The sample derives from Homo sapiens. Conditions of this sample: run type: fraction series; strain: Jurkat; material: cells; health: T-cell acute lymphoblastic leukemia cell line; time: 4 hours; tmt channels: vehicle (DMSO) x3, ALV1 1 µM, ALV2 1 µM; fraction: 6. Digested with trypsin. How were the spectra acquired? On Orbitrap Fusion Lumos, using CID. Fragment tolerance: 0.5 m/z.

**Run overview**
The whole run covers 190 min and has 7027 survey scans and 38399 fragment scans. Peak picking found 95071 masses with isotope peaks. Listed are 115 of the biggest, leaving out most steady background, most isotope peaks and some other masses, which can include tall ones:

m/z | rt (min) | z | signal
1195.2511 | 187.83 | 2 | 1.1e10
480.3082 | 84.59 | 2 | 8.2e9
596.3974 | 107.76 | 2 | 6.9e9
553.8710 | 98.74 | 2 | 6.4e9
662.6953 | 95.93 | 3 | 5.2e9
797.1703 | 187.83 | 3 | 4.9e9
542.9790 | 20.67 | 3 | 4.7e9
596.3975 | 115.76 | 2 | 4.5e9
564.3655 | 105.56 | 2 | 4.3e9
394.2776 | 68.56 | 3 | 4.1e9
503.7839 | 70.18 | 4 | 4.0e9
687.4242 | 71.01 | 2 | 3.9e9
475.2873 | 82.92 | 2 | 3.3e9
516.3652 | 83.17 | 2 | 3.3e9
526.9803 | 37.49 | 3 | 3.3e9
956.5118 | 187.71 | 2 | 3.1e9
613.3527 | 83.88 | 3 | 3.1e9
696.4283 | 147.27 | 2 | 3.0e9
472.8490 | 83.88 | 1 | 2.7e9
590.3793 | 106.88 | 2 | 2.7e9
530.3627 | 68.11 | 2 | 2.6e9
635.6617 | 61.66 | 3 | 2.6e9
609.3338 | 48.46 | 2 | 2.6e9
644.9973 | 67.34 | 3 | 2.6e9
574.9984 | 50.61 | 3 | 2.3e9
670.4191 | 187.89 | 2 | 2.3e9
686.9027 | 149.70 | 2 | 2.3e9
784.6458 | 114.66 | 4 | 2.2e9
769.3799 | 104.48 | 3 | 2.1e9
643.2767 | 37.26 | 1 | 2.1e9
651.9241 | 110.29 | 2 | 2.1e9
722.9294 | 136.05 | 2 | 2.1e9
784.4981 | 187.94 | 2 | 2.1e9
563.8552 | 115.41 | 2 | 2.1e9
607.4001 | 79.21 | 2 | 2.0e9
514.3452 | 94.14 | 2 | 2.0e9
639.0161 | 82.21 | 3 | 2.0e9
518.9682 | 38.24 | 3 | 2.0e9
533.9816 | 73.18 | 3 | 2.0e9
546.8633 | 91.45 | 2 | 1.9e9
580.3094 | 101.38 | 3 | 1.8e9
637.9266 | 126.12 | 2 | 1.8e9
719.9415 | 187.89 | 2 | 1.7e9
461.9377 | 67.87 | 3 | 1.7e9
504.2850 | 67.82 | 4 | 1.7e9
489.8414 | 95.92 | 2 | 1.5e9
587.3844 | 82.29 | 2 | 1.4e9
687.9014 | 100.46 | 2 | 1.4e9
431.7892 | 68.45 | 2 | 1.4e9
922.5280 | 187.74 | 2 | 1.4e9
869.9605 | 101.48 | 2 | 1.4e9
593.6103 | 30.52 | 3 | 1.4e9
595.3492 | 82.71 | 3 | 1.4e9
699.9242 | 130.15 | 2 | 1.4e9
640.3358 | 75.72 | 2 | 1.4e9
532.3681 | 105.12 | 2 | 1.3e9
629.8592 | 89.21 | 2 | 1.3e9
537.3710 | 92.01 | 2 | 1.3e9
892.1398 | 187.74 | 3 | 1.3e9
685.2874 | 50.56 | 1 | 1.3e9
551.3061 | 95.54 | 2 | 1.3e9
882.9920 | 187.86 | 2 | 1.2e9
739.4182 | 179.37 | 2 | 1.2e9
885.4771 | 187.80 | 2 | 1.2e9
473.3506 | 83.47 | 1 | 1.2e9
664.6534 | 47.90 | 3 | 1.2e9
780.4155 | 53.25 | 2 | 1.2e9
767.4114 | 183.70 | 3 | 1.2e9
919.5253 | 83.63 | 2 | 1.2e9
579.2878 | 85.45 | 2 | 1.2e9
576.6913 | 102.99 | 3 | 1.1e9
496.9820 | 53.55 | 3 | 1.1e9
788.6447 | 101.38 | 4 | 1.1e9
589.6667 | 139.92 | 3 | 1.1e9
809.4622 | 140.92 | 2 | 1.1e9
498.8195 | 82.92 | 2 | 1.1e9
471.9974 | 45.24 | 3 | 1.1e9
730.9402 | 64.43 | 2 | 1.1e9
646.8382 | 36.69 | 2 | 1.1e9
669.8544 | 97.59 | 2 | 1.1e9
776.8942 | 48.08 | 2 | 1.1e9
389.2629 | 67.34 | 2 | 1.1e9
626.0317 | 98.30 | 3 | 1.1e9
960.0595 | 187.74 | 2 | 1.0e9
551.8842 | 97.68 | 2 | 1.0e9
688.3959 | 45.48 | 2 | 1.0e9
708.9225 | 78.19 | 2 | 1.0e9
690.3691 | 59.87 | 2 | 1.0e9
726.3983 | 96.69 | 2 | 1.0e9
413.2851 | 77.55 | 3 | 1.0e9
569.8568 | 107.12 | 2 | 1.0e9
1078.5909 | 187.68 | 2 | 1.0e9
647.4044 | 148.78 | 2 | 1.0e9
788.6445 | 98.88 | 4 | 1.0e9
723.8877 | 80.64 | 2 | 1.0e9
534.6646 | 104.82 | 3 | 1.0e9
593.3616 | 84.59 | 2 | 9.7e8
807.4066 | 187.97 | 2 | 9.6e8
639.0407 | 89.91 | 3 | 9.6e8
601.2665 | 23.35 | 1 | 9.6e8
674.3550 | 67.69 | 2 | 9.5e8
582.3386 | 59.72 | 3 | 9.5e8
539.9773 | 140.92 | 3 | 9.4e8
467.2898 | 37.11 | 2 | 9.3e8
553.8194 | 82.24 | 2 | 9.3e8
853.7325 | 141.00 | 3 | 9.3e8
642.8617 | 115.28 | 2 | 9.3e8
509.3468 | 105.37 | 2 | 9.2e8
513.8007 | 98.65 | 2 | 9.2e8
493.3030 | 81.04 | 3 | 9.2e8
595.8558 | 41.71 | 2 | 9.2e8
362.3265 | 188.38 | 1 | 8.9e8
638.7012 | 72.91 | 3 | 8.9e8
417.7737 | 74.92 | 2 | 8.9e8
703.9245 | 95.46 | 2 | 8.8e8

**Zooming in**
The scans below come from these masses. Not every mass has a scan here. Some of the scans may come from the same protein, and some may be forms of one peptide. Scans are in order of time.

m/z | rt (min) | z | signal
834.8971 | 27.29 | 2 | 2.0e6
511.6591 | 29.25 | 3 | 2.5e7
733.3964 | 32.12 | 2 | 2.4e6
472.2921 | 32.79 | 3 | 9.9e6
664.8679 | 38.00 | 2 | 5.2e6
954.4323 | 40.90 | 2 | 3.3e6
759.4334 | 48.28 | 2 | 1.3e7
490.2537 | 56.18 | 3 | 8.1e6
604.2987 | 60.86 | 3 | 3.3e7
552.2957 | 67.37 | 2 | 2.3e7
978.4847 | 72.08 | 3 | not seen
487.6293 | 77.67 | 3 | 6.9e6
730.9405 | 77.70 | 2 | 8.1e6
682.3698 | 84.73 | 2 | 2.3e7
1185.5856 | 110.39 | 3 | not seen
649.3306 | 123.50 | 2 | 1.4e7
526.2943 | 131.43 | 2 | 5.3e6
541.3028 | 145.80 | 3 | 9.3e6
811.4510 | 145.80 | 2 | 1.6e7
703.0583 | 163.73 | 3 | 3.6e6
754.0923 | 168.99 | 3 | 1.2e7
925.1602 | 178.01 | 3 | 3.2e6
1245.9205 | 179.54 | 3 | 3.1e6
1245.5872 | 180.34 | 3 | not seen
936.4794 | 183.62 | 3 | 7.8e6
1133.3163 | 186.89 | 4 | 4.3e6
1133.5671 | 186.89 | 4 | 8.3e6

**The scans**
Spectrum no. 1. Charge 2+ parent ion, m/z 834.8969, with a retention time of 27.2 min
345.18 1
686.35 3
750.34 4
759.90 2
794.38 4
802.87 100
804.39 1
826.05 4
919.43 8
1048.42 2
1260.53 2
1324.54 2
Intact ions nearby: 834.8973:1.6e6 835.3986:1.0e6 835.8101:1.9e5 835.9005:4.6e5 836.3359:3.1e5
Suggested sequence: [TMT6plex]-ANQNFDEM[Oxidation]EGIR
How sure: probable, 90%
Source protein: Kinase D-interacting substrate of 220 kDa (KIDINS220, Q9ULH0)
Annotated peaks: 919.43 b6 | 750.34 y6 | 826.05 p-H2O^2 | 1048.42 b7 | 1324.54 b9 | 804.39 b5 | 345.18 y3

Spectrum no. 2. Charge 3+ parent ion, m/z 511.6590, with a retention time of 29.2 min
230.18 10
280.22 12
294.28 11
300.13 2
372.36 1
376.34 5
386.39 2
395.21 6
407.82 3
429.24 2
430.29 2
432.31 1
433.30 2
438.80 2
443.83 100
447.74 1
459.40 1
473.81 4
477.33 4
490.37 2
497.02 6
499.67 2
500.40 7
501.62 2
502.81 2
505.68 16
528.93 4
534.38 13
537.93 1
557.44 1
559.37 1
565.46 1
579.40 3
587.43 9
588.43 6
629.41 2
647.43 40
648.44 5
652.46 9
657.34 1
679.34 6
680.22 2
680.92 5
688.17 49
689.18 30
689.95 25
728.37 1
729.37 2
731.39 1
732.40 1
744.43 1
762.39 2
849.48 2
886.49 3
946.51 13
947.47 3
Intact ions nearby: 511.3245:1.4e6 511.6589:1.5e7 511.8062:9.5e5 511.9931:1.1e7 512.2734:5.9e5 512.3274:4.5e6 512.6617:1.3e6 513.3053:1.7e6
Suggested sequence: [TMT6plex]-K[TMT6plex]PSDLGTK[TMT6plex]
How sure: secure, 99%
Source protein: Stress-induced-phosphoprotein 1 (STIP1, P31948)
Annotated peaks: 443.83 b4^2 | 647.43 y4 | 505.68 p-H2O^3 | 946.51 y7 | 534.38 y3 | 294.28 b1^2 | 587.43 b1 | 500.40 b5^2 | 376.34 y1 | 648.44 y4 isotope | 473.81 y7^2 | 528.93 b6^2 | 477.33 y2 | 579.40 b7^2 | 886.49 b4 | 947.47 y7 isotope | 386.39 b3^2 | 762.39 y5

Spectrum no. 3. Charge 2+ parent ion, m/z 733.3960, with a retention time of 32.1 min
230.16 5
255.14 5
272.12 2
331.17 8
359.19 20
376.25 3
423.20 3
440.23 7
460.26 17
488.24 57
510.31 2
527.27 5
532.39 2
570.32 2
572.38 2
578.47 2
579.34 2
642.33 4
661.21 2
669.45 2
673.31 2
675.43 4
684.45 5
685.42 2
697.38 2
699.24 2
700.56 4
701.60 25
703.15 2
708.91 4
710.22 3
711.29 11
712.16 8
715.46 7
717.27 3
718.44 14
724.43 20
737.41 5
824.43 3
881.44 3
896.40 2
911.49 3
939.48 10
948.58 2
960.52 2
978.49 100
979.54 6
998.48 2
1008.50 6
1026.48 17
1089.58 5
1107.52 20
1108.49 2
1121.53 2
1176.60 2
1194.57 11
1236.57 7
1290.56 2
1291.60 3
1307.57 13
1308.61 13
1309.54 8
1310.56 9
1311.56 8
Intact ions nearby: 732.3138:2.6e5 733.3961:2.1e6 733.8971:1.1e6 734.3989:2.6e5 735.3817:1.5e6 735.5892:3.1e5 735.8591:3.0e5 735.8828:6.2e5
Suggested sequence: [TMT6plex]-EEPGSPLSPAPR
How sure: secure, 99%
Source protein: MORF4 family associated protein 1 like 2 (MRFAP1L2, B2RBV5)
Annotated peaks: 978.49 y10 | 488.24 b2 | 1107.52 y11 | 359.19 b1 | 724.43 p-H2O^2 | 1026.48 b8 | 460.26 a2 | 711.29 b5-H2O | 1194.57 b10 | 939.48 b7 | 331.17 a1 | 440.23 y4 | 1008.50 b8-H2O | 979.54 y10 isotope | 255.14 y2-NH3 | 737.41 y7 | 527.27 y5 | 1089.58 y11-H2O | 642.33 b4 | 824.43 y8 | 423.20 y4-NH3 | 881.44 y9 | 911.49 a7 | 1291.60 b11 | 960.52 y10-H2O | 272.12 y2 | 1108.49 y11 isotope | 1176.60 b10-H2O

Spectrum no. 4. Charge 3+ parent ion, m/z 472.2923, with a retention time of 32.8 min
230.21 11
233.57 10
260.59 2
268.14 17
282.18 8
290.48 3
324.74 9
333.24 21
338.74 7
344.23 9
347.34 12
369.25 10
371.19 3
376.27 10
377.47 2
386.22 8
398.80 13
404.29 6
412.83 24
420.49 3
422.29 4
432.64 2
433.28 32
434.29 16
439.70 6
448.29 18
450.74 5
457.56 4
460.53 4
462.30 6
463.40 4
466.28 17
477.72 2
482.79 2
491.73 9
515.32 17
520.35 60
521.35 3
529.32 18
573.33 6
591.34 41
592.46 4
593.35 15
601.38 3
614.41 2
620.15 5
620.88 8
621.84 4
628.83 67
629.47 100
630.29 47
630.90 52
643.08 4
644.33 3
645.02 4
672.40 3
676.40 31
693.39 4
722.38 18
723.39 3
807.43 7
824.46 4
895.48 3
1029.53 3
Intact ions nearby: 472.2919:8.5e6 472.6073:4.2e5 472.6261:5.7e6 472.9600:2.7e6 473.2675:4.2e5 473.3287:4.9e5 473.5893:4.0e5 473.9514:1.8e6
Suggested sequence: [TMT6plex]-RPPLMASGK[TMT6plex]
How sure: secure, 99%
Source protein: DNA-directed RNA polymerase I subunit RPA1 (POLR1A, O95602)
Annotated peaks: 520.35 y3 | 591.34 y4 | 433.28 y2 | 412.83 b5^2 | 448.29 b6^2 | 722.38 y5 | 515.32 y8^2 | 347.34 b4^2 | 376.27 y1 | 491.73 b7^2 | 386.22 b1 | 807.43 b5-NH3 | 573.33 y4-H2O | 824.46 b5 | 693.39 b4 | 592.46 y4 isotope | 521.35 y3 isotope | 1029.53 y8 | 895.48 b6 | 723.39 y5 isotope

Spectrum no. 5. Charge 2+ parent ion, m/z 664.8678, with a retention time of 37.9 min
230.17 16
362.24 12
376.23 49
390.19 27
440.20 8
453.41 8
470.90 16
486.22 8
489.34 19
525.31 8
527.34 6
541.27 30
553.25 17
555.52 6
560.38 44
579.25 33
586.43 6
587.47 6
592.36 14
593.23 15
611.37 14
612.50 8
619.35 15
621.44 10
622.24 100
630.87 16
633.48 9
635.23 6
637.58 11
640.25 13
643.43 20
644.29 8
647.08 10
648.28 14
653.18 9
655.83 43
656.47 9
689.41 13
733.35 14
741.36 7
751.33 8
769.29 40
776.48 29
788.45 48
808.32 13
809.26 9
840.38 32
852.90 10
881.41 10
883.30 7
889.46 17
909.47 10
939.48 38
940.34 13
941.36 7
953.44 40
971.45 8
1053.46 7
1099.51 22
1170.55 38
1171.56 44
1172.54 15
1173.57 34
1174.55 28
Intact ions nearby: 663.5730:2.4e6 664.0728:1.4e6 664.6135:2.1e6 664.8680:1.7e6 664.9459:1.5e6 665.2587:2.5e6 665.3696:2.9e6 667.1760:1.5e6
Suggested sequence: [TMT6plex]-C[Carbamidomethyl]YSEAIK[TMT6plex]
How sure: secure, 99%
Source protein: Stress-induced-phosphoprotein 1 (STIP1, P31948)
Annotated peaks: 622.24 b3-H2O | 376.23 y1 | 560.38 y3 | 655.83 p-H2O^2 | 769.29 b4 | 953.44 b6 | 939.48 y6 | 840.38 b5 | 776.48 y5 | 390.19 b1 | 489.34 y2 | 553.25 b2 | 640.25 b3 | 689.41 y4 | 940.34 y6 isotope | 362.24 a1 | 525.31 a2 | 751.33 b4-H2O | 741.36 a4

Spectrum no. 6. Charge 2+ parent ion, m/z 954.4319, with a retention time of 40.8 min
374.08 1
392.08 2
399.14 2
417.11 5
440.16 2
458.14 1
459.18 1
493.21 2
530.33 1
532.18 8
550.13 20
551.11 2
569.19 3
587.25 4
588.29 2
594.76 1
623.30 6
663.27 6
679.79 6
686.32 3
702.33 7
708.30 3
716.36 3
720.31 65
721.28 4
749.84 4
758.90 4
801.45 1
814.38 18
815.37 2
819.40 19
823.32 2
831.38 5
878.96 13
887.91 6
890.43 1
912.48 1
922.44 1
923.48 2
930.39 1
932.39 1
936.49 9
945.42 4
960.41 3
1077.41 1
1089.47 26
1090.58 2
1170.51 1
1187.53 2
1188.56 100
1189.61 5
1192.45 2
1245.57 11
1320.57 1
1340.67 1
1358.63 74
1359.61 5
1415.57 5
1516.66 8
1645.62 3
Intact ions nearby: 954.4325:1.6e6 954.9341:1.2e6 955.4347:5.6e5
Suggested sequence: [TMT6plex]-TQEQDEEVGLGTEED
How sure: secure, 99%
Source protein: DNA-directed RNA polymerase I subunit RPA1 (POLR1A, O95602)
Annotated peaks: 1188.56 b8 | 1358.63 b10 | 720.31 y7 | 1089.47 b7 | 550.13 y5 | 819.40 y8 | 814.38 b5-NH3 | 1245.57 b9 | 532.18 y5-H2O | 1516.66 b12 | 702.33 y7-H2O | 663.27 y6 | 1189.61 b8 isotope | 831.38 b5 | 1415.57 b11 | 1359.61 b10 isotope | 721.28 y7 isotope | 945.42 p-H2O^2 | 1645.62 b13 | 960.41 b6 | 716.36 b4 | 815.37 b5-NH3 isotope | 1192.45 y11 | 392.08 y3 | 551.11 y5 isotope | 1090.58 b7 isotope | 1170.51 b8-H2O | 930.39 y9-H2O | 1340.67 b10-H2O

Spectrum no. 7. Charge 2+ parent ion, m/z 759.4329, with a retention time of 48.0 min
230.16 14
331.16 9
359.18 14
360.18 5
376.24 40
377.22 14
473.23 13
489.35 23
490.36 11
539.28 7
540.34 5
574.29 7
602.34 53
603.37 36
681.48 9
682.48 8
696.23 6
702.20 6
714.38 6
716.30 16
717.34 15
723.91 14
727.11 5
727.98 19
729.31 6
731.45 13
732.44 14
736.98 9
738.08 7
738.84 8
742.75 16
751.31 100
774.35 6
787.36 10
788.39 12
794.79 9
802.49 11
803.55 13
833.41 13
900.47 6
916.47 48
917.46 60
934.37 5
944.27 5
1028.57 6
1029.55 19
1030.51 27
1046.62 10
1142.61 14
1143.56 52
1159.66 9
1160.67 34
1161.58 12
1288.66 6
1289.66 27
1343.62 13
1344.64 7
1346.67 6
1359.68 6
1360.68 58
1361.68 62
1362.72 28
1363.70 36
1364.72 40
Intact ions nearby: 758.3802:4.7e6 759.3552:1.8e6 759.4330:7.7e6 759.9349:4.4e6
Suggested sequence: [TMT6plex]-ENENAELLK[TMT6plex]
How sure: secure, 99%
Source protein: Coiled-coil domain-containing protein 92 (CCDC92, Q53HC0)
Annotated peaks: 751.31 p-NH3^2 | 602.34 y3 or b3 | 916.47 y6 | 376.24 y1 | 489.35 y2 | 1029.55 b7 | 716.30 b4 | 1142.61 b8 | 359.18 b1 | 377.22 y1 isotope | 731.45 y4 | 473.23 b2 | 802.49 y5 | 787.36 b5 | 1159.66 y8 | 331.16 a1 | 574.29 a3 | 1028.57 y7-NH3 | 714.38 y4-NH3

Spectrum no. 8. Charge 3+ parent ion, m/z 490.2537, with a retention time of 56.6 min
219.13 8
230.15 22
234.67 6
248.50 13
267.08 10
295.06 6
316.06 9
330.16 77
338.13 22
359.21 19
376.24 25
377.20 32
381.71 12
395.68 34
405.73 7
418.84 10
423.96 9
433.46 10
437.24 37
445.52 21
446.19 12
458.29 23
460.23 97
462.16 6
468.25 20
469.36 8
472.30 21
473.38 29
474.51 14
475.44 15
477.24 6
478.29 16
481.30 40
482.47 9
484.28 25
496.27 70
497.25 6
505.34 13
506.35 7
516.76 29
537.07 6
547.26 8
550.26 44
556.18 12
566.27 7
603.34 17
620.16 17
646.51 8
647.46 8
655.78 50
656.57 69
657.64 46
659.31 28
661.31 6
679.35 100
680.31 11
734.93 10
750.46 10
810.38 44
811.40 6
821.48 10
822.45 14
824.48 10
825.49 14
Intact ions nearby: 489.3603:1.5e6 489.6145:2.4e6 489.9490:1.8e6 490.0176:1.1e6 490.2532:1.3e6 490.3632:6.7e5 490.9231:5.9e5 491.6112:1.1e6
Suggested sequence: [TMT6plex]-EHYMELVYR
How sure: secure, 99%
Source protein: DNA-directed RNA polymerase I subunit RPA1 (POLR1A, O95602)
Annotated peaks: 679.35 y5 | 460.23 b5^2 | 330.16 b3^2 | 496.27 b2 | 550.26 y4 | 810.38 y6 | 437.24 y3 | 395.68 b4^2 | 516.76 b6^2 | 659.31 b3 | 484.28 p-H2O^3 | 338.13 y2 | 468.25 a2 | 359.21 b1 | 478.29 b2-H2O or y7-H2O^2 | 680.31 y5 isotope | 219.13 y3^2 | 566.27 b7^2 | 405.73 y6^2 | 497.25 b2 isotope | 811.40 y6 isotope | 661.31 y5-H2O

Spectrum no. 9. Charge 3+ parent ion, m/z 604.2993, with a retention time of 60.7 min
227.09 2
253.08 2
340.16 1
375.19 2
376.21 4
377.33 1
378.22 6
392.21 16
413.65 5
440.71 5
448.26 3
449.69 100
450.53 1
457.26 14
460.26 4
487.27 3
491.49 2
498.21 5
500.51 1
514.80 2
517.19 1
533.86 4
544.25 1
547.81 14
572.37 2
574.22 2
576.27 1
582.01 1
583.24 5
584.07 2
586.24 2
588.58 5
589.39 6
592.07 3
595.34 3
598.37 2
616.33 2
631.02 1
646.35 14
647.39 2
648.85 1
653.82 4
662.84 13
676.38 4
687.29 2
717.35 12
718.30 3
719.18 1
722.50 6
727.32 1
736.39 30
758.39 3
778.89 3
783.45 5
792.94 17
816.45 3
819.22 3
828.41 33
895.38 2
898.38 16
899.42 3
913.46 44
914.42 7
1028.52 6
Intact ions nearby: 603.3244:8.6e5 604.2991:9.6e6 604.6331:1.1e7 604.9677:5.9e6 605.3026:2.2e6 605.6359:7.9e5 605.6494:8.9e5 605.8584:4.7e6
Suggested sequence: [TMT6plex]-TEGEHDPVTEFIAH
How sure: secure, 99%
Source protein: Negative elongation factor C/D (NELFCD, Q8IXH7)
Annotated peaks: 449.69 b6^2 | 913.46 y8 | 828.41 b13^2 | 736.39 b11^2 | 792.94 b12^2 | 898.38 b6 | 392.21 b5^2 | 547.81 b8^2 | 646.35 b4 | 457.26 y8^2 | 662.84 b10^2 | 717.35 y6 | 914.42 y8 isotope | 1028.52 y9 | 583.24 y10^2 | 783.45 b5 | 498.21 b7^2 | 460.26 b2 | 653.82 b10-H2O^2 | 676.38 y12^2 | 718.30 y6 isotope | 448.26 y8-H2O^2 | 816.45 y7 | 899.42 b6 isotope | 487.27 y4 | 514.80 y9^2 | 227.09 y2 | 647.39 b4 isotope

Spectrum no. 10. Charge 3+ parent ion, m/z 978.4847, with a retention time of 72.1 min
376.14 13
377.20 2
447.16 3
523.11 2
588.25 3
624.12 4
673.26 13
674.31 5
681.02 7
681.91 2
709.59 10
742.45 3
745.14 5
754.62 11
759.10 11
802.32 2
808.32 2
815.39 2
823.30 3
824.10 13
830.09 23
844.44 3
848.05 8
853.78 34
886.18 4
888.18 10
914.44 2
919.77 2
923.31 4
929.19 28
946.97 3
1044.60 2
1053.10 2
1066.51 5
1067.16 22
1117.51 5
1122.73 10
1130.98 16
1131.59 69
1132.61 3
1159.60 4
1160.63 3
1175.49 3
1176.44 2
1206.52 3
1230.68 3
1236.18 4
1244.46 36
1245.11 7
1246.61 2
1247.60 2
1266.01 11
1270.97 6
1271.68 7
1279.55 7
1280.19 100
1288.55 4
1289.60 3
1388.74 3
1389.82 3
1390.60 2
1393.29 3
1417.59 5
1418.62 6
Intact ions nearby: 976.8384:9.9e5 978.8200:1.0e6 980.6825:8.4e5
Suggested sequence: none found

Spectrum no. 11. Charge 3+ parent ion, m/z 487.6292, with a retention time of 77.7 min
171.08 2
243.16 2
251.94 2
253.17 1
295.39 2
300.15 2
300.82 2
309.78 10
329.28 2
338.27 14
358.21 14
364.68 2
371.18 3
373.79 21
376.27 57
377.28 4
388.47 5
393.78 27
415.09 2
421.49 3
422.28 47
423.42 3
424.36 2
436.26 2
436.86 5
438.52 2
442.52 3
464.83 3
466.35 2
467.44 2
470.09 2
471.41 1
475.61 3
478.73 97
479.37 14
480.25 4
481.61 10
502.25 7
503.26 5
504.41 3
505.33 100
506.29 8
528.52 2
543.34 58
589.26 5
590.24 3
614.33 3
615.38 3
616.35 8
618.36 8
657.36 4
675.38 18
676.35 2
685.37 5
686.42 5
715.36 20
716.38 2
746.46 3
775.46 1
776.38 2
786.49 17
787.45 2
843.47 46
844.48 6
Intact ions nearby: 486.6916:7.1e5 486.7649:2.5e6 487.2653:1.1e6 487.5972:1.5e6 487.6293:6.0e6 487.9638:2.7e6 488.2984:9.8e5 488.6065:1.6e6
Suggested sequence: [TMT6plex]-GSEIVAGLEK[TMT6plex]
How sure: secure, 99%
Source protein: Progranulin (GRN, P28799)
Annotated peaks: 505.33 y2 | 478.73 b8^2 | 543.34 b9^2 | 376.27 y1 | 422.28 b7^2 | 843.47 b7 | 393.78 b6^2 | 373.79 y5^2 | 715.36 b5 | 675.38 y4 | 786.49 b6 | 338.27 y4^2 | 358.21 b5^2 or y1-H2O | 309.78 y3^2 | 481.61 p-H2O^3 | 506.29 y2 isotope | 618.36 y3 | 616.35 b4 | 844.48 b7 isotope | 377.28 y1 isotope | 657.36 y4-H2O | 746.46 y5 | 716.38 b5 isotope | 787.45 b6 isotope | 676.35 y4 isotope

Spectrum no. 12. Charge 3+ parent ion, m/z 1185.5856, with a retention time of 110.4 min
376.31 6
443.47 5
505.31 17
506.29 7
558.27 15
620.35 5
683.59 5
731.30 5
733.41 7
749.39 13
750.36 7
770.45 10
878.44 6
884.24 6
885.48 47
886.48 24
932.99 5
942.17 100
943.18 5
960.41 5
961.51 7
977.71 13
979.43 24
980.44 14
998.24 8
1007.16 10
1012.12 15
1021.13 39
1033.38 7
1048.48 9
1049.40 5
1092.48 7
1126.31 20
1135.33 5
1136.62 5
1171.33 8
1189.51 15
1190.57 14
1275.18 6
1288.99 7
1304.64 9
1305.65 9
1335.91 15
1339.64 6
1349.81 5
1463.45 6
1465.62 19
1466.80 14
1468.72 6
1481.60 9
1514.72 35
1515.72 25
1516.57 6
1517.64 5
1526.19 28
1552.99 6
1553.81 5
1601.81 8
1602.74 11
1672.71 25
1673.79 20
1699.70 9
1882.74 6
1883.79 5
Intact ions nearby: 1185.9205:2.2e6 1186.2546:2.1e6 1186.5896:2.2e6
Suggested sequence: [TMT6plex]-RGDVIDYSSSGVSTNDASPLDPITEEDEK[TMT6plex]
How sure: secure, 99%
Source protein: Kinase D-interacting substrate of 220 kDa (KIDINS220, Q9ULH0)
Annotated peaks: 942.17 b16^2 | 885.48 b6 | 1021.13 b18^2 | 1514.72 y11 | 1526.19 b27^2 | 1515.72 y11 isotope | 1672.71 y13 | 886.48 b6 isotope | 979.43 y6 | 1126.31 b20^2 | 1673.79 y13 isotope | 1465.62 b12 | 505.31 y2 | 558.27 b3 | 1012.12 b18-H2O^2 | 1189.51 y8 | 1335.91 y23^2 | 1190.57 y8 isotope | 1466.80 b12 isotope | 980.44 y6 isotope | 749.39 y4 | 977.71 b17^2 | 770.45 b5 | 1304.64 y9 | 1048.48 b7 | 1305.65 y9 isotope | 1601.81 y12 | 1092.48 y7 | 733.41 b12^2 | 506.29 y2 isotope | 961.51 y6-H2O | 750.36 y4 isotope | 1339.64 b24^2 | 1882.74 b16 | 878.44 y5 | 376.31 y1 | 731.30 y4-H2O | 1049.40 b7 isotope | 620.35 y3 | 932.99 b16-H2O^2 | 1883.79 b16 isotope

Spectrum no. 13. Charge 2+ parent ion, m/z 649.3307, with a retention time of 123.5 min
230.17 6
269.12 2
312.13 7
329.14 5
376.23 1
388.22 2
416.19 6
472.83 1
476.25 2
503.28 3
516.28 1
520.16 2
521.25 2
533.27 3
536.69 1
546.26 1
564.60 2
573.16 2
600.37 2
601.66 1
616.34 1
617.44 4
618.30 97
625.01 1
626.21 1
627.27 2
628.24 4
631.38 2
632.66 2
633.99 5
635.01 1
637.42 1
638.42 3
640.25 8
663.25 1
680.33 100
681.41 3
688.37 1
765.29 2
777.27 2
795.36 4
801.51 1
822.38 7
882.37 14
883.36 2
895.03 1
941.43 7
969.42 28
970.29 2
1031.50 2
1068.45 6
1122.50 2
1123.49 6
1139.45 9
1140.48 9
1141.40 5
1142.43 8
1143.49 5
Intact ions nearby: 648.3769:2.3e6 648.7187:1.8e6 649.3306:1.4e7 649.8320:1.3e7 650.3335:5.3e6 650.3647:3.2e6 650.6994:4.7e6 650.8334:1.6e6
Suggested sequence: [TMT6plex]-WSDFGFPGR
How sure: secure, 99%
Source protein: HSPB1-associated protein 1 (HSPBAP1, Q96EW2)
Annotated peaks: 680.33 y6 | 618.30 b3 | 969.42 b6 | 882.37 y8 | 640.25 p-H2O^2 | 312.13 y3-NH3 | 941.43 a6 | 822.38 b5 | 1123.49 b8 | 416.19 b1 | 329.14 y3 | 795.36 y7 | 533.27 y5 | 503.28 b2 | 681.41 y6 isotope | 388.22 a1 | 765.29 b4 | 883.36 y8 isotope | 970.29 b6 isotope

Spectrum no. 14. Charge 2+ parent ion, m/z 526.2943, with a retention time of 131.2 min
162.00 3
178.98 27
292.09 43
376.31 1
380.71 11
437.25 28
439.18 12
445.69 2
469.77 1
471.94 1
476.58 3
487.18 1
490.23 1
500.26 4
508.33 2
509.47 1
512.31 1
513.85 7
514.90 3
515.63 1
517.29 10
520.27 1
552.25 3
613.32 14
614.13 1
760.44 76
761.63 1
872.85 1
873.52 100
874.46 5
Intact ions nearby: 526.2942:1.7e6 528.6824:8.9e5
Suggested sequence: [TMT6plex]-AAQLFLC[Carbamidomethyl]
How sure: secure, 98%
Source protein: Endoribonuclease Dicer (DICER1, Q9UPY3)
Annotated peaks: 873.52 b6 | 760.44 b5 | 292.09 y2 | 178.98 y1 | 613.32 b4 | 439.18 y3 | 517.29 p-H2O^2 | 874.46 b6 isotope | 500.26 b3 | 552.25 y4 | 162.00 y1-NH3 | 614.13 b4 isotope | 761.63 b5 isotope

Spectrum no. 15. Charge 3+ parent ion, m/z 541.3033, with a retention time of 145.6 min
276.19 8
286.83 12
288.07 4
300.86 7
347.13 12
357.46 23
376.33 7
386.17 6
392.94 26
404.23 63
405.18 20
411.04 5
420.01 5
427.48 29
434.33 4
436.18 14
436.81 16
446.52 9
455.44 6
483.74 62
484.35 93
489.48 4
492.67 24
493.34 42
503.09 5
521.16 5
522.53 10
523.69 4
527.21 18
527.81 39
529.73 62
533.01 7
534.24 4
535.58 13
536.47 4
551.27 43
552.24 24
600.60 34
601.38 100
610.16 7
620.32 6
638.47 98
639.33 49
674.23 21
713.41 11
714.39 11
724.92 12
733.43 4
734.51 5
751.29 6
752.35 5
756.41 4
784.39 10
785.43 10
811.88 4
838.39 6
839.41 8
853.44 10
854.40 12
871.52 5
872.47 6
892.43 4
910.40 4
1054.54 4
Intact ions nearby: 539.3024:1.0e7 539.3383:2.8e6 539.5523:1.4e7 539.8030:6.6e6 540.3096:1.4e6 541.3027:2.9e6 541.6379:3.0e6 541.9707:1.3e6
Suggested sequence: [TMT6plex]-C[Carbamidomethyl]PIIASLSFGATR
How sure: secure, 99%
Source protein: Alpha-ketoglutarate-dependent dioxygenase alkB homolog 3 (ALKBH3, Q96Q83)
Annotated peaks: 638.47 b10^2 or y6 | 404.23 y4 | 483.74 b7-H2O^2 | 551.27 y5 | 427.48 b6-H2O^2 | 392.94 b5^2 | 492.67 b7^2 | 357.46 b4^2 | 674.23 b11^2 | 405.18 y4 isotope | 527.21 b8-H2O^2 | 436.18 b6^2 | 535.58 p-H2O^3 | 347.13 y3 | 713.41 b4 | 853.44 b6-H2O | 784.39 b5 | 376.33 y7^2 | 838.39 y8 | 620.32 y6-H2O | 751.29 y7 | 455.44 y9^2 | 386.17 y4-H2O | 871.52 b6 | 420.01 y8^2 | 733.43 y7-H2O

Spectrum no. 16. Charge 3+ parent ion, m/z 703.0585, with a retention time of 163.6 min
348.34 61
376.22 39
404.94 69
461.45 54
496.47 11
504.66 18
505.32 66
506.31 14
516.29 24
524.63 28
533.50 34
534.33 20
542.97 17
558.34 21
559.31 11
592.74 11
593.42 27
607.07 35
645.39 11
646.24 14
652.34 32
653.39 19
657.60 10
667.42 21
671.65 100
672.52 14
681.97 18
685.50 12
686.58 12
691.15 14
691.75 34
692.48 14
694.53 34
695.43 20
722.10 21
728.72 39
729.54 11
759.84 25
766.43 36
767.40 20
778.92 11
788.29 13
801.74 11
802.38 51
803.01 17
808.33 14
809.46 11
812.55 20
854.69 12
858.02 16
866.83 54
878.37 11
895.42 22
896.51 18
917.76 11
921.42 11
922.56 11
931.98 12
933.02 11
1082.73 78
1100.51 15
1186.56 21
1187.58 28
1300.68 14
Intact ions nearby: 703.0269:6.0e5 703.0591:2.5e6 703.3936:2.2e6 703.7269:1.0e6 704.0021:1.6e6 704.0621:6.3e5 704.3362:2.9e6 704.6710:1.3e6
Suggested sequence: [TMT6plex]-TLNHLISGFENFEK[TMT6plex]
How sure: secure, 99%
Source protein: Endoribonuclease Dicer (DICER1, Q9UPY3)
Annotated peaks: 671.65 b10^2 | 404.94 b5^2 | 505.32 y2 | 348.34 b4^2 | 461.45 b6^2 | 866.83 b13^2 | 802.38 b12^2 | 728.72 b11^2 | 376.22 y1 | 766.43 y4 | 607.07 b9^2 | 533.50 b8^2 | 652.34 y3 | 895.42 y5 | 1186.56 y8 | 558.34 b3 | 767.40 y4 isotope | 504.66 b7^2 | 506.31 y2 isotope | 808.33 b5 | 878.37 y5-NH3 | 921.42 b6

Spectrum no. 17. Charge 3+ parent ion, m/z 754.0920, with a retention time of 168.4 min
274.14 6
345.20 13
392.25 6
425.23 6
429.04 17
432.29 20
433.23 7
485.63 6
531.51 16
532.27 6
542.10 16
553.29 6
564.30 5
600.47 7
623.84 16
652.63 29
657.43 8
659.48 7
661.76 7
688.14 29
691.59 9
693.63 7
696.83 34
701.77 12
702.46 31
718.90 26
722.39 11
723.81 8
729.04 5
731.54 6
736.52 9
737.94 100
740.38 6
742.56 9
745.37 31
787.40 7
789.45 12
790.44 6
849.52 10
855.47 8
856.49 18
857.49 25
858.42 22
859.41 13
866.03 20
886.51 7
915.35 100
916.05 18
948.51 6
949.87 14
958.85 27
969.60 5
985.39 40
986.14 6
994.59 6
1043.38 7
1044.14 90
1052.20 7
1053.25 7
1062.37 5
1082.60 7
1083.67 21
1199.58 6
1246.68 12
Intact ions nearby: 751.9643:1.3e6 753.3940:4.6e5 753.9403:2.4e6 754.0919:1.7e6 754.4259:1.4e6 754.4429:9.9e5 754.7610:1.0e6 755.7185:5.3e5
Suggested sequence: [TMT6plex]-TVFLVNSANQVAQQVSAVR
How sure: secure, 99%
Source protein: Endoribonuclease Dicer (DICER1, Q9UPY3)
Annotated peaks: 915.35 b15^2 | 985.39 b17-H2O^2 | 652.63 b10^2 | 958.85 b16^2 | 432.29 y4 | 856.49 b14-H2O^2 | 916.05 y17^2 | 531.51 y5 or b8^2 | 345.20 y3 | 789.45 b5 | 701.77 b11^2 | 736.52 y14^2 | 659.48 y6 | 600.47 y11^2 | 433.23 y4 isotope | 787.40 y7 | 886.51 b6-NH3 | 790.44 b5 isotope | 274.14 y2 | 1199.58 y11

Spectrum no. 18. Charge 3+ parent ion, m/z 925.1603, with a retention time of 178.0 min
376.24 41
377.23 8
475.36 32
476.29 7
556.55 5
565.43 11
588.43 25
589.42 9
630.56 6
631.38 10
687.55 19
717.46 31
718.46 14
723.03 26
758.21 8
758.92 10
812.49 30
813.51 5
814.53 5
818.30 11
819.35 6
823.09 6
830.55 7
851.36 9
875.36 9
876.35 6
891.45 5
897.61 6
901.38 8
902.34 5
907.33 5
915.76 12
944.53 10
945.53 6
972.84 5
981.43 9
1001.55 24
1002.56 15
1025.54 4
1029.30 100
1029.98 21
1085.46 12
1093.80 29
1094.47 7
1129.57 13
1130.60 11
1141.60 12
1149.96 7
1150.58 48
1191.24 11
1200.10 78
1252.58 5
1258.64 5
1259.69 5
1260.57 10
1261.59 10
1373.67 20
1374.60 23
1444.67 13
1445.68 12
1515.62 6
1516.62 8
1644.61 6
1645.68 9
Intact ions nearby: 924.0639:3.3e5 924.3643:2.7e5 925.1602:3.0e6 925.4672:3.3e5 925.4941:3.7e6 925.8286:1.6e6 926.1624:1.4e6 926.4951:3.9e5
Suggested sequence: [TMT6plex]-NEC[Carbamidomethyl]GQTPLMIAAEQGNLEIVK[TMT6plex]
How sure: secure, 99%
Source protein: Kinase D-interacting substrate of 220 kDa (KIDINS220, Q9ULH0)
Annotated peaks: 1029.30 b17^2 | 1200.10 b20^2 | 376.24 y1 | 475.36 y2 | 717.46 y4 | 812.49 y5-H2O | 1093.80 b18^2 | 723.03 b11^2 | 588.43 y3 | 1001.55 y7 | 1373.67 b10 | 687.55 b10^2 | 1002.56 y7 isotope | 718.46 y4 isotope | 1129.57 b8 | 1444.67 b11 | 1445.68 b11 isotope | 915.76 b15^2 | 1130.60 b8 isotope | 565.43 y8^2 or b8^2 | 818.30 b5 | 1260.57 b9 | 1261.59 b9 isotope | 944.53 y6 | 589.42 y3 isotope | 377.23 y1 isotope | 901.38 b6-H2O | 1149.96 b19^2 | 476.29 y2 isotope | 830.55 y5 | 819.35 b5 isotope | 1515.62 b12 | 945.53 y6 isotope | 1258.64 y9 | 891.45 a6

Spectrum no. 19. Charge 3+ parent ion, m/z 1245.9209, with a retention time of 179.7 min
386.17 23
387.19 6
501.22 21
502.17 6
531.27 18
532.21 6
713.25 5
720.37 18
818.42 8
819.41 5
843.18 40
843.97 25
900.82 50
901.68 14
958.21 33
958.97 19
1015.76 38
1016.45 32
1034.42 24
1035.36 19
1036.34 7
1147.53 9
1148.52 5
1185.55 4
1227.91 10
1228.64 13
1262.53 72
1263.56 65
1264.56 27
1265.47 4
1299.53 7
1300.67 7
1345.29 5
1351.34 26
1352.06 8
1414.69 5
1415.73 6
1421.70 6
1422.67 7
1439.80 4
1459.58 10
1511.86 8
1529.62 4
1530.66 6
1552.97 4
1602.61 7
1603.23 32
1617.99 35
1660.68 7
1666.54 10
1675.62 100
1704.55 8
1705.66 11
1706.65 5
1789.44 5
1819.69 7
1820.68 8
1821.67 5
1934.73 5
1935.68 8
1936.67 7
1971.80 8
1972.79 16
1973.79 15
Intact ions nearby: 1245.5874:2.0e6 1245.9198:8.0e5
Suggested sequence: [TMT6plex]-SVDTGETDIDPVMDDDDVFPPYVLRPDDGGPR as its M+2 isotope
How sure: probable, 90%
Source protein: Endoribonuclease Dicer (DICER1, Q9UPY3)
Annotated peaks: 1262.53 b10 | 1263.56 b10 isotope | 900.82 y16^2 or y24^3 | 843.18 y15^2 | 1015.76 y18^2 or y27^3 | 958.21 y17^2 | 1016.45 b8-H2O or b17-H2O^2 | 1034.42 b8 | 386.17 y4 | 501.22 y5 | 1035.36 b8 isotope | 531.27 b3 | 720.37 y13^2 | 1227.91 y22-H2O^2 or y22-NH3^2 | 1147.53 b9 | 818.42 b6 | 1820.68 b15 isotope | 1819.69 b15 | 1422.67 y13-NH3 isotope | 502.17 y5 isotope | 387.19 y4 isotope | 1421.70 y13-NH3 | 532.21 b3 isotope | 1934.73 b16 | 713.25 y7

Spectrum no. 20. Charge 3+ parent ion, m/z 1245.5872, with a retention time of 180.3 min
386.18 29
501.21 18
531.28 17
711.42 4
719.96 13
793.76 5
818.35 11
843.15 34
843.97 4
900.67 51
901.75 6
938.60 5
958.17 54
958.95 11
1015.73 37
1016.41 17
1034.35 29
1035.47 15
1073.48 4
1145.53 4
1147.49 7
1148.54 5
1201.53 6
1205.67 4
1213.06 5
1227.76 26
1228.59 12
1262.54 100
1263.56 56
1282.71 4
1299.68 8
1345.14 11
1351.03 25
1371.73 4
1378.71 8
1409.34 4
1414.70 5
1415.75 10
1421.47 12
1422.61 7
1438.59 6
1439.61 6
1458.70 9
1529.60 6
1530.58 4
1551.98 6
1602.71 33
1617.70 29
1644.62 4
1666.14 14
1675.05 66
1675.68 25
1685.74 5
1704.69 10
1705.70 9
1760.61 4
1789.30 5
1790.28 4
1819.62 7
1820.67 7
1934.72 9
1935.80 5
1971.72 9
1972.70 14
Suggested sequence: [TMT6plex]-SVDTGETDIDPVMDDDDVFPPYVLRPDDGGPR as its M+1 isotope
How sure: secure, 99%
Source protein: Endoribonuclease Dicer (DICER1, Q9UPY3)
Annotated peaks: 1262.54 b10 | 1675.05 b28^2 | 1263.56 b10 isotope | 958.17 y17^2 | 900.67 y16^2 | 1015.73 y18^2 | 843.15 y15^2 | 1602.71 y29^2 | 1617.70 b27^2 | 386.18 y4 | 1034.35 b8 | 1227.76 y22-H2O^2 | 1351.03 y24^2 | 501.21 y5 | 1016.41 b8-H2O or b17-H2O^2 | 531.28 b3 | 1035.47 b8 isotope | 1666.14 b28-H2O^2 or b28-NH3^2 | 719.96 y13^2 | 818.35 b6 | 1704.69 b14 | 1458.70 b12 | 1705.70 b14 isotope | 1934.72 b16 | 1147.49 b9 | 1819.62 b15 | 1820.67 b15 isotope | 1438.59 y13 | 1551.98 y28^2 | 1439.61 y13 isotope | 1935.80 b16 isotope | 1073.48 y19^2

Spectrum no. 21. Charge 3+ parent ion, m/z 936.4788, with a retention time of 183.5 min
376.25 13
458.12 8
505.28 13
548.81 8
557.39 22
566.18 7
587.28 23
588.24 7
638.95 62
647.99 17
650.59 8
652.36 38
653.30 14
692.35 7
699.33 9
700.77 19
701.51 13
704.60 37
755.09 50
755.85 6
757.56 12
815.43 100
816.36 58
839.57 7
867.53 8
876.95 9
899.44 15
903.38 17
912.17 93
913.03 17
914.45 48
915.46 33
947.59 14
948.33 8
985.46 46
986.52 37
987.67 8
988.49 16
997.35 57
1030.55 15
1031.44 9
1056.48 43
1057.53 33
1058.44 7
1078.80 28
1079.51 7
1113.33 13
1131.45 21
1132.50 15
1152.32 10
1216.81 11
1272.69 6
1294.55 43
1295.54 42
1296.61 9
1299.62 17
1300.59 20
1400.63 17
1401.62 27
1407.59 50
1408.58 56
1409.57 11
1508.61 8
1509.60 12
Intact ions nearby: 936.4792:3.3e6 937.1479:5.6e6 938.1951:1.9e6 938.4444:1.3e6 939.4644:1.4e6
Suggested sequence: [TMT6plex]-ELDPTNMTYITN[Deamidated]QAAVYFEK[TMT6plex]
How sure: favoured, 75%
Close rivals: [TMT6plex]-ELDPTNMTYITNQ[Deamidated]AAVYFEK[TMT6plex] (outside chance, 20%)
These differ only in where the modification sits.
Source protein: Stress-induced-phosphoprotein 1 (STIP1, P31948)
Annotated peaks (first sequence): 815.43 y4 | 912.17 b14^2 | 816.36 y4 isotope | 997.35 b16^2 | 1407.59 b10 | 755.09 b11^2 | 914.45 y5 | 985.46 y6 | 1294.55 b9 | 1056.48 y7 | 1295.54 b9 isotope | 652.36 y3 | 704.60 b10^2 | 986.52 y6 isotope | 915.46 y5 isotope | 1057.53 y7 isotope | 1078.80 b17^2 | 587.28 b3 | 1131.45 b8 | 700.77 y10^2 | 1400.63 y10 | 1299.62 y9 | 903.38 b14-H2O^2 or b14-NH3^2 | 647.99 b9^2 | 1030.55 b7 | 1132.50 b8 isotope | 899.44 b6 | 947.59 b15^2 | 653.30 y3 isotope | 376.25 y1 | 505.28 y2 | 757.56 y11^2 | 1216.81 b19^2 | 1152.32 b18^2 | 1031.44 b7 isotope | 867.53 b13-H2O^2 | 1508.61 b11 | 650.59 y9^2 | 588.24 b3 isotope | 566.18 b8^2

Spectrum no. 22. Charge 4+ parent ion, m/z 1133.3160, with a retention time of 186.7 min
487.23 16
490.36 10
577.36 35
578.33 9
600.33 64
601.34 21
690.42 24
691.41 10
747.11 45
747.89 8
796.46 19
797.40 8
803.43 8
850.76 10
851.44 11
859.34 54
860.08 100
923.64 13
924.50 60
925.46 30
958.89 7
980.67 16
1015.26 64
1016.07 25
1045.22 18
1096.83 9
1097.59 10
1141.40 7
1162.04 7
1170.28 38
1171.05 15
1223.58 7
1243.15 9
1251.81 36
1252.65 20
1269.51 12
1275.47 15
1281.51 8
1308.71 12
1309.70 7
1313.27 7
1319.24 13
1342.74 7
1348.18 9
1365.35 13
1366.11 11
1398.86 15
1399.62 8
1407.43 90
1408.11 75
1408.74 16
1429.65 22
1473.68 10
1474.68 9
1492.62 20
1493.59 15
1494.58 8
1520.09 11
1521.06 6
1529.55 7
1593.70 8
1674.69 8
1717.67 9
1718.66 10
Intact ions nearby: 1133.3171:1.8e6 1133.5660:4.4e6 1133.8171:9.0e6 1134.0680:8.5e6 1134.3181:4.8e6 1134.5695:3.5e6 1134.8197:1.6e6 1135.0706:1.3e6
Suggested sequence: [TMT6plex]-QEIPVQPTTSYSIQNLYSYENQPQPSDEC[Carbamidomethyl]TLLSNK[TMT6plex]
How sure: secure, 99%
Source protein: Endoribonuclease Dicer (DICER1, Q9UPY3)
Annotated peaks: 1407.43 b22^2 | 1015.26 b16^2 | 600.33 b3 | 924.50 b6 | 859.34 y13^2 | 747.11 y11^2 | 1170.28 y18^2 | 1251.81 y19^2 | 577.36 y3 | 925.46 b6 isotope | 690.42 y4 | 1429.65 y22^2 | 601.34 b3 isotope | 1492.62 y11 | 796.46 b5 | 1045.22 y16^2 | 487.23 b2 | 980.67 y15^2 | 1493.59 y11 isotope | 923.64 y14^2 | 1365.35 y21^2 | 1308.71 y9 | 1520.09 b24^2 or y24-H2O^2 | 490.36 y2 | 691.41 y4 isotope | 1473.68 b11 | 1096.83 b17^2 | 578.33 y3 isotope | 797.40 b5 isotope | 803.43 y5 | 1223.58 b9 | 1529.55 y24^2 | 1309.70 y9 isotope

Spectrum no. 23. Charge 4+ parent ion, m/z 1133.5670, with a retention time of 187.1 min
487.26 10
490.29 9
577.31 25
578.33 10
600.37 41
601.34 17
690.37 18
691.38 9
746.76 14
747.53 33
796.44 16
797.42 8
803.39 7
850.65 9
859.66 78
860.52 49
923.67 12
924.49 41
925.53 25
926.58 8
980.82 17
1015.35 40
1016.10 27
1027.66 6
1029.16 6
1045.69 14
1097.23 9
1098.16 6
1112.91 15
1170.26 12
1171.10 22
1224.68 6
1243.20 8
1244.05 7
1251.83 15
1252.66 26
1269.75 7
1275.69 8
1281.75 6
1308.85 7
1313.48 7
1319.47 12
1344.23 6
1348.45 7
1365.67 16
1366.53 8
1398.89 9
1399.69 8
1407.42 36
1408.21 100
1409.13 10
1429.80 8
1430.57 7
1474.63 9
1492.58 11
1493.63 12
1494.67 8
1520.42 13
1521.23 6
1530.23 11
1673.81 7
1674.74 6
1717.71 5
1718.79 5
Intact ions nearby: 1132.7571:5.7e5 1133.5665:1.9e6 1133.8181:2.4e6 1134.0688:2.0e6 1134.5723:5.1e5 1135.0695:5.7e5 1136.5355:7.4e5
Suggested sequence: [TMT6plex]-QEIPVQPTTSYSIQNLYSYENQPQPSDEC[Carbamidomethyl]TLLSNK[TMT6plex] as its M+1 isotope
How sure: favoured, 70%
Close rivals: [TMT6plex]-QEIPVQPTTSYSIQN[Deamidated]LYSYENQPQPSDEC[Carbamidomethyl]TLLSNK[TMT6plex] (outside chance, 5%); [TMT6plex]-QEIPVQPTTSYSIQNLYSYEN[Deamidated]QPQPSDEC[Carbamidomethyl]TLLSNK[TMT6plex] (outside chance, 5%)
The 1 Da shift has two readings: isotope or deamidation.
Source protein: Endoribonuclease Dicer (DICER1, Q9UPY3), if the peptide is right
Annotated peaks (first sequence): 859.66 y13^2 | 924.49 b6 | 600.37 b3 | 1407.42 b22^2 | 925.53 b6 isotope | 577.31 y3 | 690.37 y4 | 601.34 b3 isotope | 796.44 b5 | 1251.83 y19^2 | 746.76 y11^2 | 1493.63 y11 isotope | 923.67 y14^2 | 1170.26 y18^2 | 1492.58 y11 | 578.33 y3 isotope | 487.26 b2 | 490.29 y2 | 691.38 y4 isotope | 1474.63 y11-H2O | 797.42 b5 isotope | 803.39 y5 | 1673.81 b13 | 1674.74 b13 isotope | 1717.71 y13 | 1718.79 y13 isotope

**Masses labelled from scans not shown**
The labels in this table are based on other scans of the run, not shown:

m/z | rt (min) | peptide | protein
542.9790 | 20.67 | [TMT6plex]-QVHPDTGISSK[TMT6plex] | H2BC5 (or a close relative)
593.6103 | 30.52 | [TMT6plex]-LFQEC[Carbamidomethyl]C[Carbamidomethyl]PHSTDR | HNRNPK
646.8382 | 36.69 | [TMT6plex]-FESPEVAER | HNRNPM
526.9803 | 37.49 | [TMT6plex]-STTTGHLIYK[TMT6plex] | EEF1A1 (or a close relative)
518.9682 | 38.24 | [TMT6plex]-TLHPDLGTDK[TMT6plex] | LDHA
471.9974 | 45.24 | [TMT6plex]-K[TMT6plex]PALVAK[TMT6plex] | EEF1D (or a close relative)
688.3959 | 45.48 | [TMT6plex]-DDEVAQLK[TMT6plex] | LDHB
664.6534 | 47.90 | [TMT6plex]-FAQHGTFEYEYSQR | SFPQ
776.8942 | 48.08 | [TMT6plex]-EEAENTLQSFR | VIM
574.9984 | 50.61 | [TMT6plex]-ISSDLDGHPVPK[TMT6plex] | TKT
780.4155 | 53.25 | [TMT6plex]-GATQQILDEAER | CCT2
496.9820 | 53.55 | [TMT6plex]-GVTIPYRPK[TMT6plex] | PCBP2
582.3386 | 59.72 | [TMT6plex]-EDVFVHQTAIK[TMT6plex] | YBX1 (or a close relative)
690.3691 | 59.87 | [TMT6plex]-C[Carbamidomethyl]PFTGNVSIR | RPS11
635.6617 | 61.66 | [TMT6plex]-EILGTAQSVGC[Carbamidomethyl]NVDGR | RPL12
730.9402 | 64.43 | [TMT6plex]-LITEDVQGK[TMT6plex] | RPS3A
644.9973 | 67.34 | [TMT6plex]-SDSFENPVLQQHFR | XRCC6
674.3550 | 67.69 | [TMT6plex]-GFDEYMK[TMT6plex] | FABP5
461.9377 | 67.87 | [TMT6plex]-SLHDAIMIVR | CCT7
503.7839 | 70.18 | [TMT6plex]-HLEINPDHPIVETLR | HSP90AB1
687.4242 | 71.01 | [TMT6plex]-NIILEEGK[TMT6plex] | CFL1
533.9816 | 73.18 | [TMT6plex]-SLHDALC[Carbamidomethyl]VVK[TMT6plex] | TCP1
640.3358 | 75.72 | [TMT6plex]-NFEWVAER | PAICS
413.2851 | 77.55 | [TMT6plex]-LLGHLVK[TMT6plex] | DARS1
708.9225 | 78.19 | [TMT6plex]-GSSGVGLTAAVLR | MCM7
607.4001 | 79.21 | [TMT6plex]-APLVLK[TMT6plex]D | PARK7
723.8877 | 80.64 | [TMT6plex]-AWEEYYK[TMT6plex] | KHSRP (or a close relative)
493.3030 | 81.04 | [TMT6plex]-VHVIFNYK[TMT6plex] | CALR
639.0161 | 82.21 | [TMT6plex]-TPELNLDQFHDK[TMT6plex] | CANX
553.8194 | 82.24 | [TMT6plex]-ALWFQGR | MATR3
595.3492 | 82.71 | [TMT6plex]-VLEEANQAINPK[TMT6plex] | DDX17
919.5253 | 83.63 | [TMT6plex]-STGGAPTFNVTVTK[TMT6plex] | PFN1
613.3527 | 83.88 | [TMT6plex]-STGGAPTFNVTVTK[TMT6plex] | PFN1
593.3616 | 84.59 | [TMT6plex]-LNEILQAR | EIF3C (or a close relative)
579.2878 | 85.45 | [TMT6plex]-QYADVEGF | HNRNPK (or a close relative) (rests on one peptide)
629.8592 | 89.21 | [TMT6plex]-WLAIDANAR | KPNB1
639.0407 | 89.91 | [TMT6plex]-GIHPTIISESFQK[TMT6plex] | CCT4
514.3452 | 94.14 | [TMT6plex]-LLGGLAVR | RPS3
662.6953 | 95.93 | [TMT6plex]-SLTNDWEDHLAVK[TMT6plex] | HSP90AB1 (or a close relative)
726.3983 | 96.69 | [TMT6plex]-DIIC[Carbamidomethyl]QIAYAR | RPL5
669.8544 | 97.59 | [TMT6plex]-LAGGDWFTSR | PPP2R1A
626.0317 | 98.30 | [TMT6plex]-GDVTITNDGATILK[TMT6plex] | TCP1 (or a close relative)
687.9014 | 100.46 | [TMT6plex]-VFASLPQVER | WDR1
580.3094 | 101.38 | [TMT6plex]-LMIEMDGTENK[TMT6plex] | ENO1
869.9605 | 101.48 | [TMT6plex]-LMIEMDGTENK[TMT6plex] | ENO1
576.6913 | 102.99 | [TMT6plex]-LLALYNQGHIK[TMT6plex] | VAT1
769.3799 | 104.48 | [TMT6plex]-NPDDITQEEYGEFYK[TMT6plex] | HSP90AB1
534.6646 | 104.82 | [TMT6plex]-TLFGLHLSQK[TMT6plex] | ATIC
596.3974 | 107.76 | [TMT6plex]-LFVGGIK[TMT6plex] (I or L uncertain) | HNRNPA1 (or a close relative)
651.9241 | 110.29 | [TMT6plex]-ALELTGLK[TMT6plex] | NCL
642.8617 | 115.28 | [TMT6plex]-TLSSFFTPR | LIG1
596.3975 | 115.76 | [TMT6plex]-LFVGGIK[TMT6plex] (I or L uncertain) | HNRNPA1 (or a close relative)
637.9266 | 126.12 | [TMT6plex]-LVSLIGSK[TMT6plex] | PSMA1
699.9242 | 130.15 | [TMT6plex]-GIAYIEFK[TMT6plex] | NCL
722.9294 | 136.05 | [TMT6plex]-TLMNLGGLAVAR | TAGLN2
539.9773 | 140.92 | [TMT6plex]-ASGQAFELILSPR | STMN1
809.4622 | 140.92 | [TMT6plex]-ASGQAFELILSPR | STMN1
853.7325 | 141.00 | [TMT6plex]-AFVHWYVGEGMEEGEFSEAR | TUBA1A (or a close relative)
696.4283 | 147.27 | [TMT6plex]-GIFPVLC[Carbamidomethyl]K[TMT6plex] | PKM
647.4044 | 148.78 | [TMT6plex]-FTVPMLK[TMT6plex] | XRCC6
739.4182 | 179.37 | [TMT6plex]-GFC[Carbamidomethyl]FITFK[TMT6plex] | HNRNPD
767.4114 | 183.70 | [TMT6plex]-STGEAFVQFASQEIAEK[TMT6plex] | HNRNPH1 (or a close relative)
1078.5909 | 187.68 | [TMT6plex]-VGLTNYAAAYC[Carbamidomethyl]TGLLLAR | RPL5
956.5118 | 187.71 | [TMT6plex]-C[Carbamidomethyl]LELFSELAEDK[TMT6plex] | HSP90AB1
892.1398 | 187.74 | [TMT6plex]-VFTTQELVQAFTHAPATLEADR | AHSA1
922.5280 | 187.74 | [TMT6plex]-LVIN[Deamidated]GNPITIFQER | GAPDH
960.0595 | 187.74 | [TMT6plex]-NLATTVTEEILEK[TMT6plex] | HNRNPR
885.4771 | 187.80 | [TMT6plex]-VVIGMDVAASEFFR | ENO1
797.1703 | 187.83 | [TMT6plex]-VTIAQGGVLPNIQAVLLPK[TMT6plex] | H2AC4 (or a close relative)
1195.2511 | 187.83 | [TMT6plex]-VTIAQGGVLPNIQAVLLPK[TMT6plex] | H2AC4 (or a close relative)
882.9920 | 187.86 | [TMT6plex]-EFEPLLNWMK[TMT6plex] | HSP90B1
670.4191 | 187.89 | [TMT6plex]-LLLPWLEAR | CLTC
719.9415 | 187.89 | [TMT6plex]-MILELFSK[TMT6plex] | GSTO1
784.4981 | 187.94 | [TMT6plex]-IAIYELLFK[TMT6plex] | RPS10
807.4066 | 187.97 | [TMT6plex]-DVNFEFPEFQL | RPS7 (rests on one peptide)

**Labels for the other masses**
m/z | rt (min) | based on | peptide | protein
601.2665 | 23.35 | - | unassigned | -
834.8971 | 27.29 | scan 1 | [TMT6plex]-ANQNFDEM[Oxidation]EGIR | KIDINS220
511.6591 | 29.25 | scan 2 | [TMT6plex]-K[TMT6plex]PSDLGTK[TMT6plex] | STIP1
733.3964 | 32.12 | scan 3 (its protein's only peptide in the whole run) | [TMT6plex]-EEPGSPLSPAPR | MRFAP1L2 (rests on one peptide)
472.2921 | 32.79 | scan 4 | [TMT6plex]-RPPLMASGK[TMT6plex] | POLR1A
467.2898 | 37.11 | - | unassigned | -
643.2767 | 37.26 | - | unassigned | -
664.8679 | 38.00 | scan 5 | [TMT6plex]-C[Carbamidomethyl]YSEAIK[TMT6plex] | STIP1
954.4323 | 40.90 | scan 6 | [TMT6plex]-TQEQDEEVGLGTEED | POLR1A
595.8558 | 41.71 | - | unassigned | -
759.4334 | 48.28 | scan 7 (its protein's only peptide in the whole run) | [TMT6plex]-ENENAELLK[TMT6plex] | CCDC92 (rests on one peptide)
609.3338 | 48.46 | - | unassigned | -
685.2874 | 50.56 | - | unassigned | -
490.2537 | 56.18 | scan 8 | [TMT6plex]-EHYMELVYR | POLR1A
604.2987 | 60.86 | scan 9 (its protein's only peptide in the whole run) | [TMT6plex]-TEGEHDPVTEFIAH | NELFCD (rests on one peptide)
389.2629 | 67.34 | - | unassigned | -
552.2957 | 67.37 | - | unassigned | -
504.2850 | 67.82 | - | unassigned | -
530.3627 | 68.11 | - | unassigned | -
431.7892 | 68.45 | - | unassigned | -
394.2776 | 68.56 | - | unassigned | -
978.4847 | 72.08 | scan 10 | unassigned | -
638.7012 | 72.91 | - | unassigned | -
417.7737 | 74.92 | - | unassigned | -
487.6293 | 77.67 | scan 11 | [TMT6plex]-GSEIVAGLEK[TMT6plex] | GRN
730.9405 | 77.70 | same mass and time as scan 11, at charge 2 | [TMT6plex]-GSEIVAGLEK[TMT6plex] | GRN
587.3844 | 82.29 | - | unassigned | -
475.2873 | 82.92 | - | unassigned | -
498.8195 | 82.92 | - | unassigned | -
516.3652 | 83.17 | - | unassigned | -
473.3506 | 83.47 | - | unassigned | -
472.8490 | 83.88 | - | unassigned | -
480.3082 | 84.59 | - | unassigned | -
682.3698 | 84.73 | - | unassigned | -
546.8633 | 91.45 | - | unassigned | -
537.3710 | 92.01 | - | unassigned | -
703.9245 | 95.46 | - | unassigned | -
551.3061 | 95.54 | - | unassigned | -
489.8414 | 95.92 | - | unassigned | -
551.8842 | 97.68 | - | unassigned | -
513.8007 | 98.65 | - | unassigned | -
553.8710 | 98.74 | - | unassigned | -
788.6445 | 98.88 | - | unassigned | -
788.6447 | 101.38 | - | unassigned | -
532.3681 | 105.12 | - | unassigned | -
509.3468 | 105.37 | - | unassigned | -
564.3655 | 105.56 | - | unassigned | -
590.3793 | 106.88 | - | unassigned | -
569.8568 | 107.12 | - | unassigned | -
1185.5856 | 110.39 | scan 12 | [TMT6plex]-RGDVIDYSSSGVSTNDASPLDPITEEDEK[TMT6plex] | KIDINS220
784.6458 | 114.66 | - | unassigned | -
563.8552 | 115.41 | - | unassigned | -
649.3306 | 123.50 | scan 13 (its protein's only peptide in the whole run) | [TMT6plex]-WSDFGFPGR | HSPBAP1 (rests on one peptide)
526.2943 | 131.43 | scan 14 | [TMT6plex]-AAQLFLC[Carbamidomethyl] | DICER1
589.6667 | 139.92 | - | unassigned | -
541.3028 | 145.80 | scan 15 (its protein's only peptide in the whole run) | [TMT6plex]-C[Carbamidomethyl]PIIASLSFGATR | ALKBH3 (rests on one peptide)
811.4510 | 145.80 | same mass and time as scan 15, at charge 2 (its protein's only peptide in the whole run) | [TMT6plex]-C[Carbamidomethyl]PIIASLSFGATR | ALKBH3 (rests on one peptide)
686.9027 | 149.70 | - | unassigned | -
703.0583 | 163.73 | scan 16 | [TMT6plex]-TLNHLISGFENFEK[TMT6plex] | DICER1
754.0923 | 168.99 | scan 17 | [TMT6plex]-TVFLVNSANQVAQQVSAVR | DICER1
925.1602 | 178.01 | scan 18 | [TMT6plex]-NEC[Carbamidomethyl]GQTPLMIAAEQGNLEIVK[TMT6plex] | KIDINS220
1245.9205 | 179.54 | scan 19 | [TMT6plex]-SVDTGETDIDPVMDDDDVFPPYVLRPDDGGPR as its M+2 isotope | DICER1
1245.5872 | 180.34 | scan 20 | [TMT6plex]-SVDTGETDIDPVMDDDDVFPPYVLRPDDGGPR as its M+1 isotope | DICER1
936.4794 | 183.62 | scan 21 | [TMT6plex]-ELDPTNMTYITN[Deamidated]QAAVYFEK[TMT6plex] (site uncertain) | STIP1
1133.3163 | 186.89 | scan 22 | [TMT6plex]-QEIPVQPTTSYSIQNLYSYENQPQPSDEC[Carbamidomethyl]TLLSNK[TMT6plex] | DICER1
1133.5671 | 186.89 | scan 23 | [TMT6plex]-QEIPVQPTTSYSIQNLYSYENQPQPSDEC[Carbamidomethyl]TLLSNK[TMT6plex] as its M+1 isotope (uncertain) | DICER1, if the peptide is right
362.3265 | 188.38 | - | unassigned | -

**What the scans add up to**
- Scans 1, 12 and 18: 3 peptides of Kinase D-interacting substrate of 220 kDa (KIDINS220, Q9ULH0). These scans cover residues 35-55, 1454-1482 and 1695-1706 of its 1771 residues.
- Scans 2, 5 and 21: 3 peptides of Stress-induced-phosphoprotein 1 (STIP1, P31948). These scans cover residues 26-32, 162-169 and 253-272 of its 543 residues.
- Scans 4, 6 and 8: 3 peptides of DNA-directed RNA polymerase I subunit RPA1 (POLR1A, O95602). These scans cover residues 651-659, 925-933 and 1459-1473 of its 1720 residues.
- Scans 14, 16, 17, 19, 20 and 22: 5 peptides of Endoribonuclease Dicer (DICER1, Q9UPY3). These scans cover residues 96-114, 593-624, 1207-1241, 1578-1584 and 1658-1671 of its 1922 residues. Scan 23 may belong here too.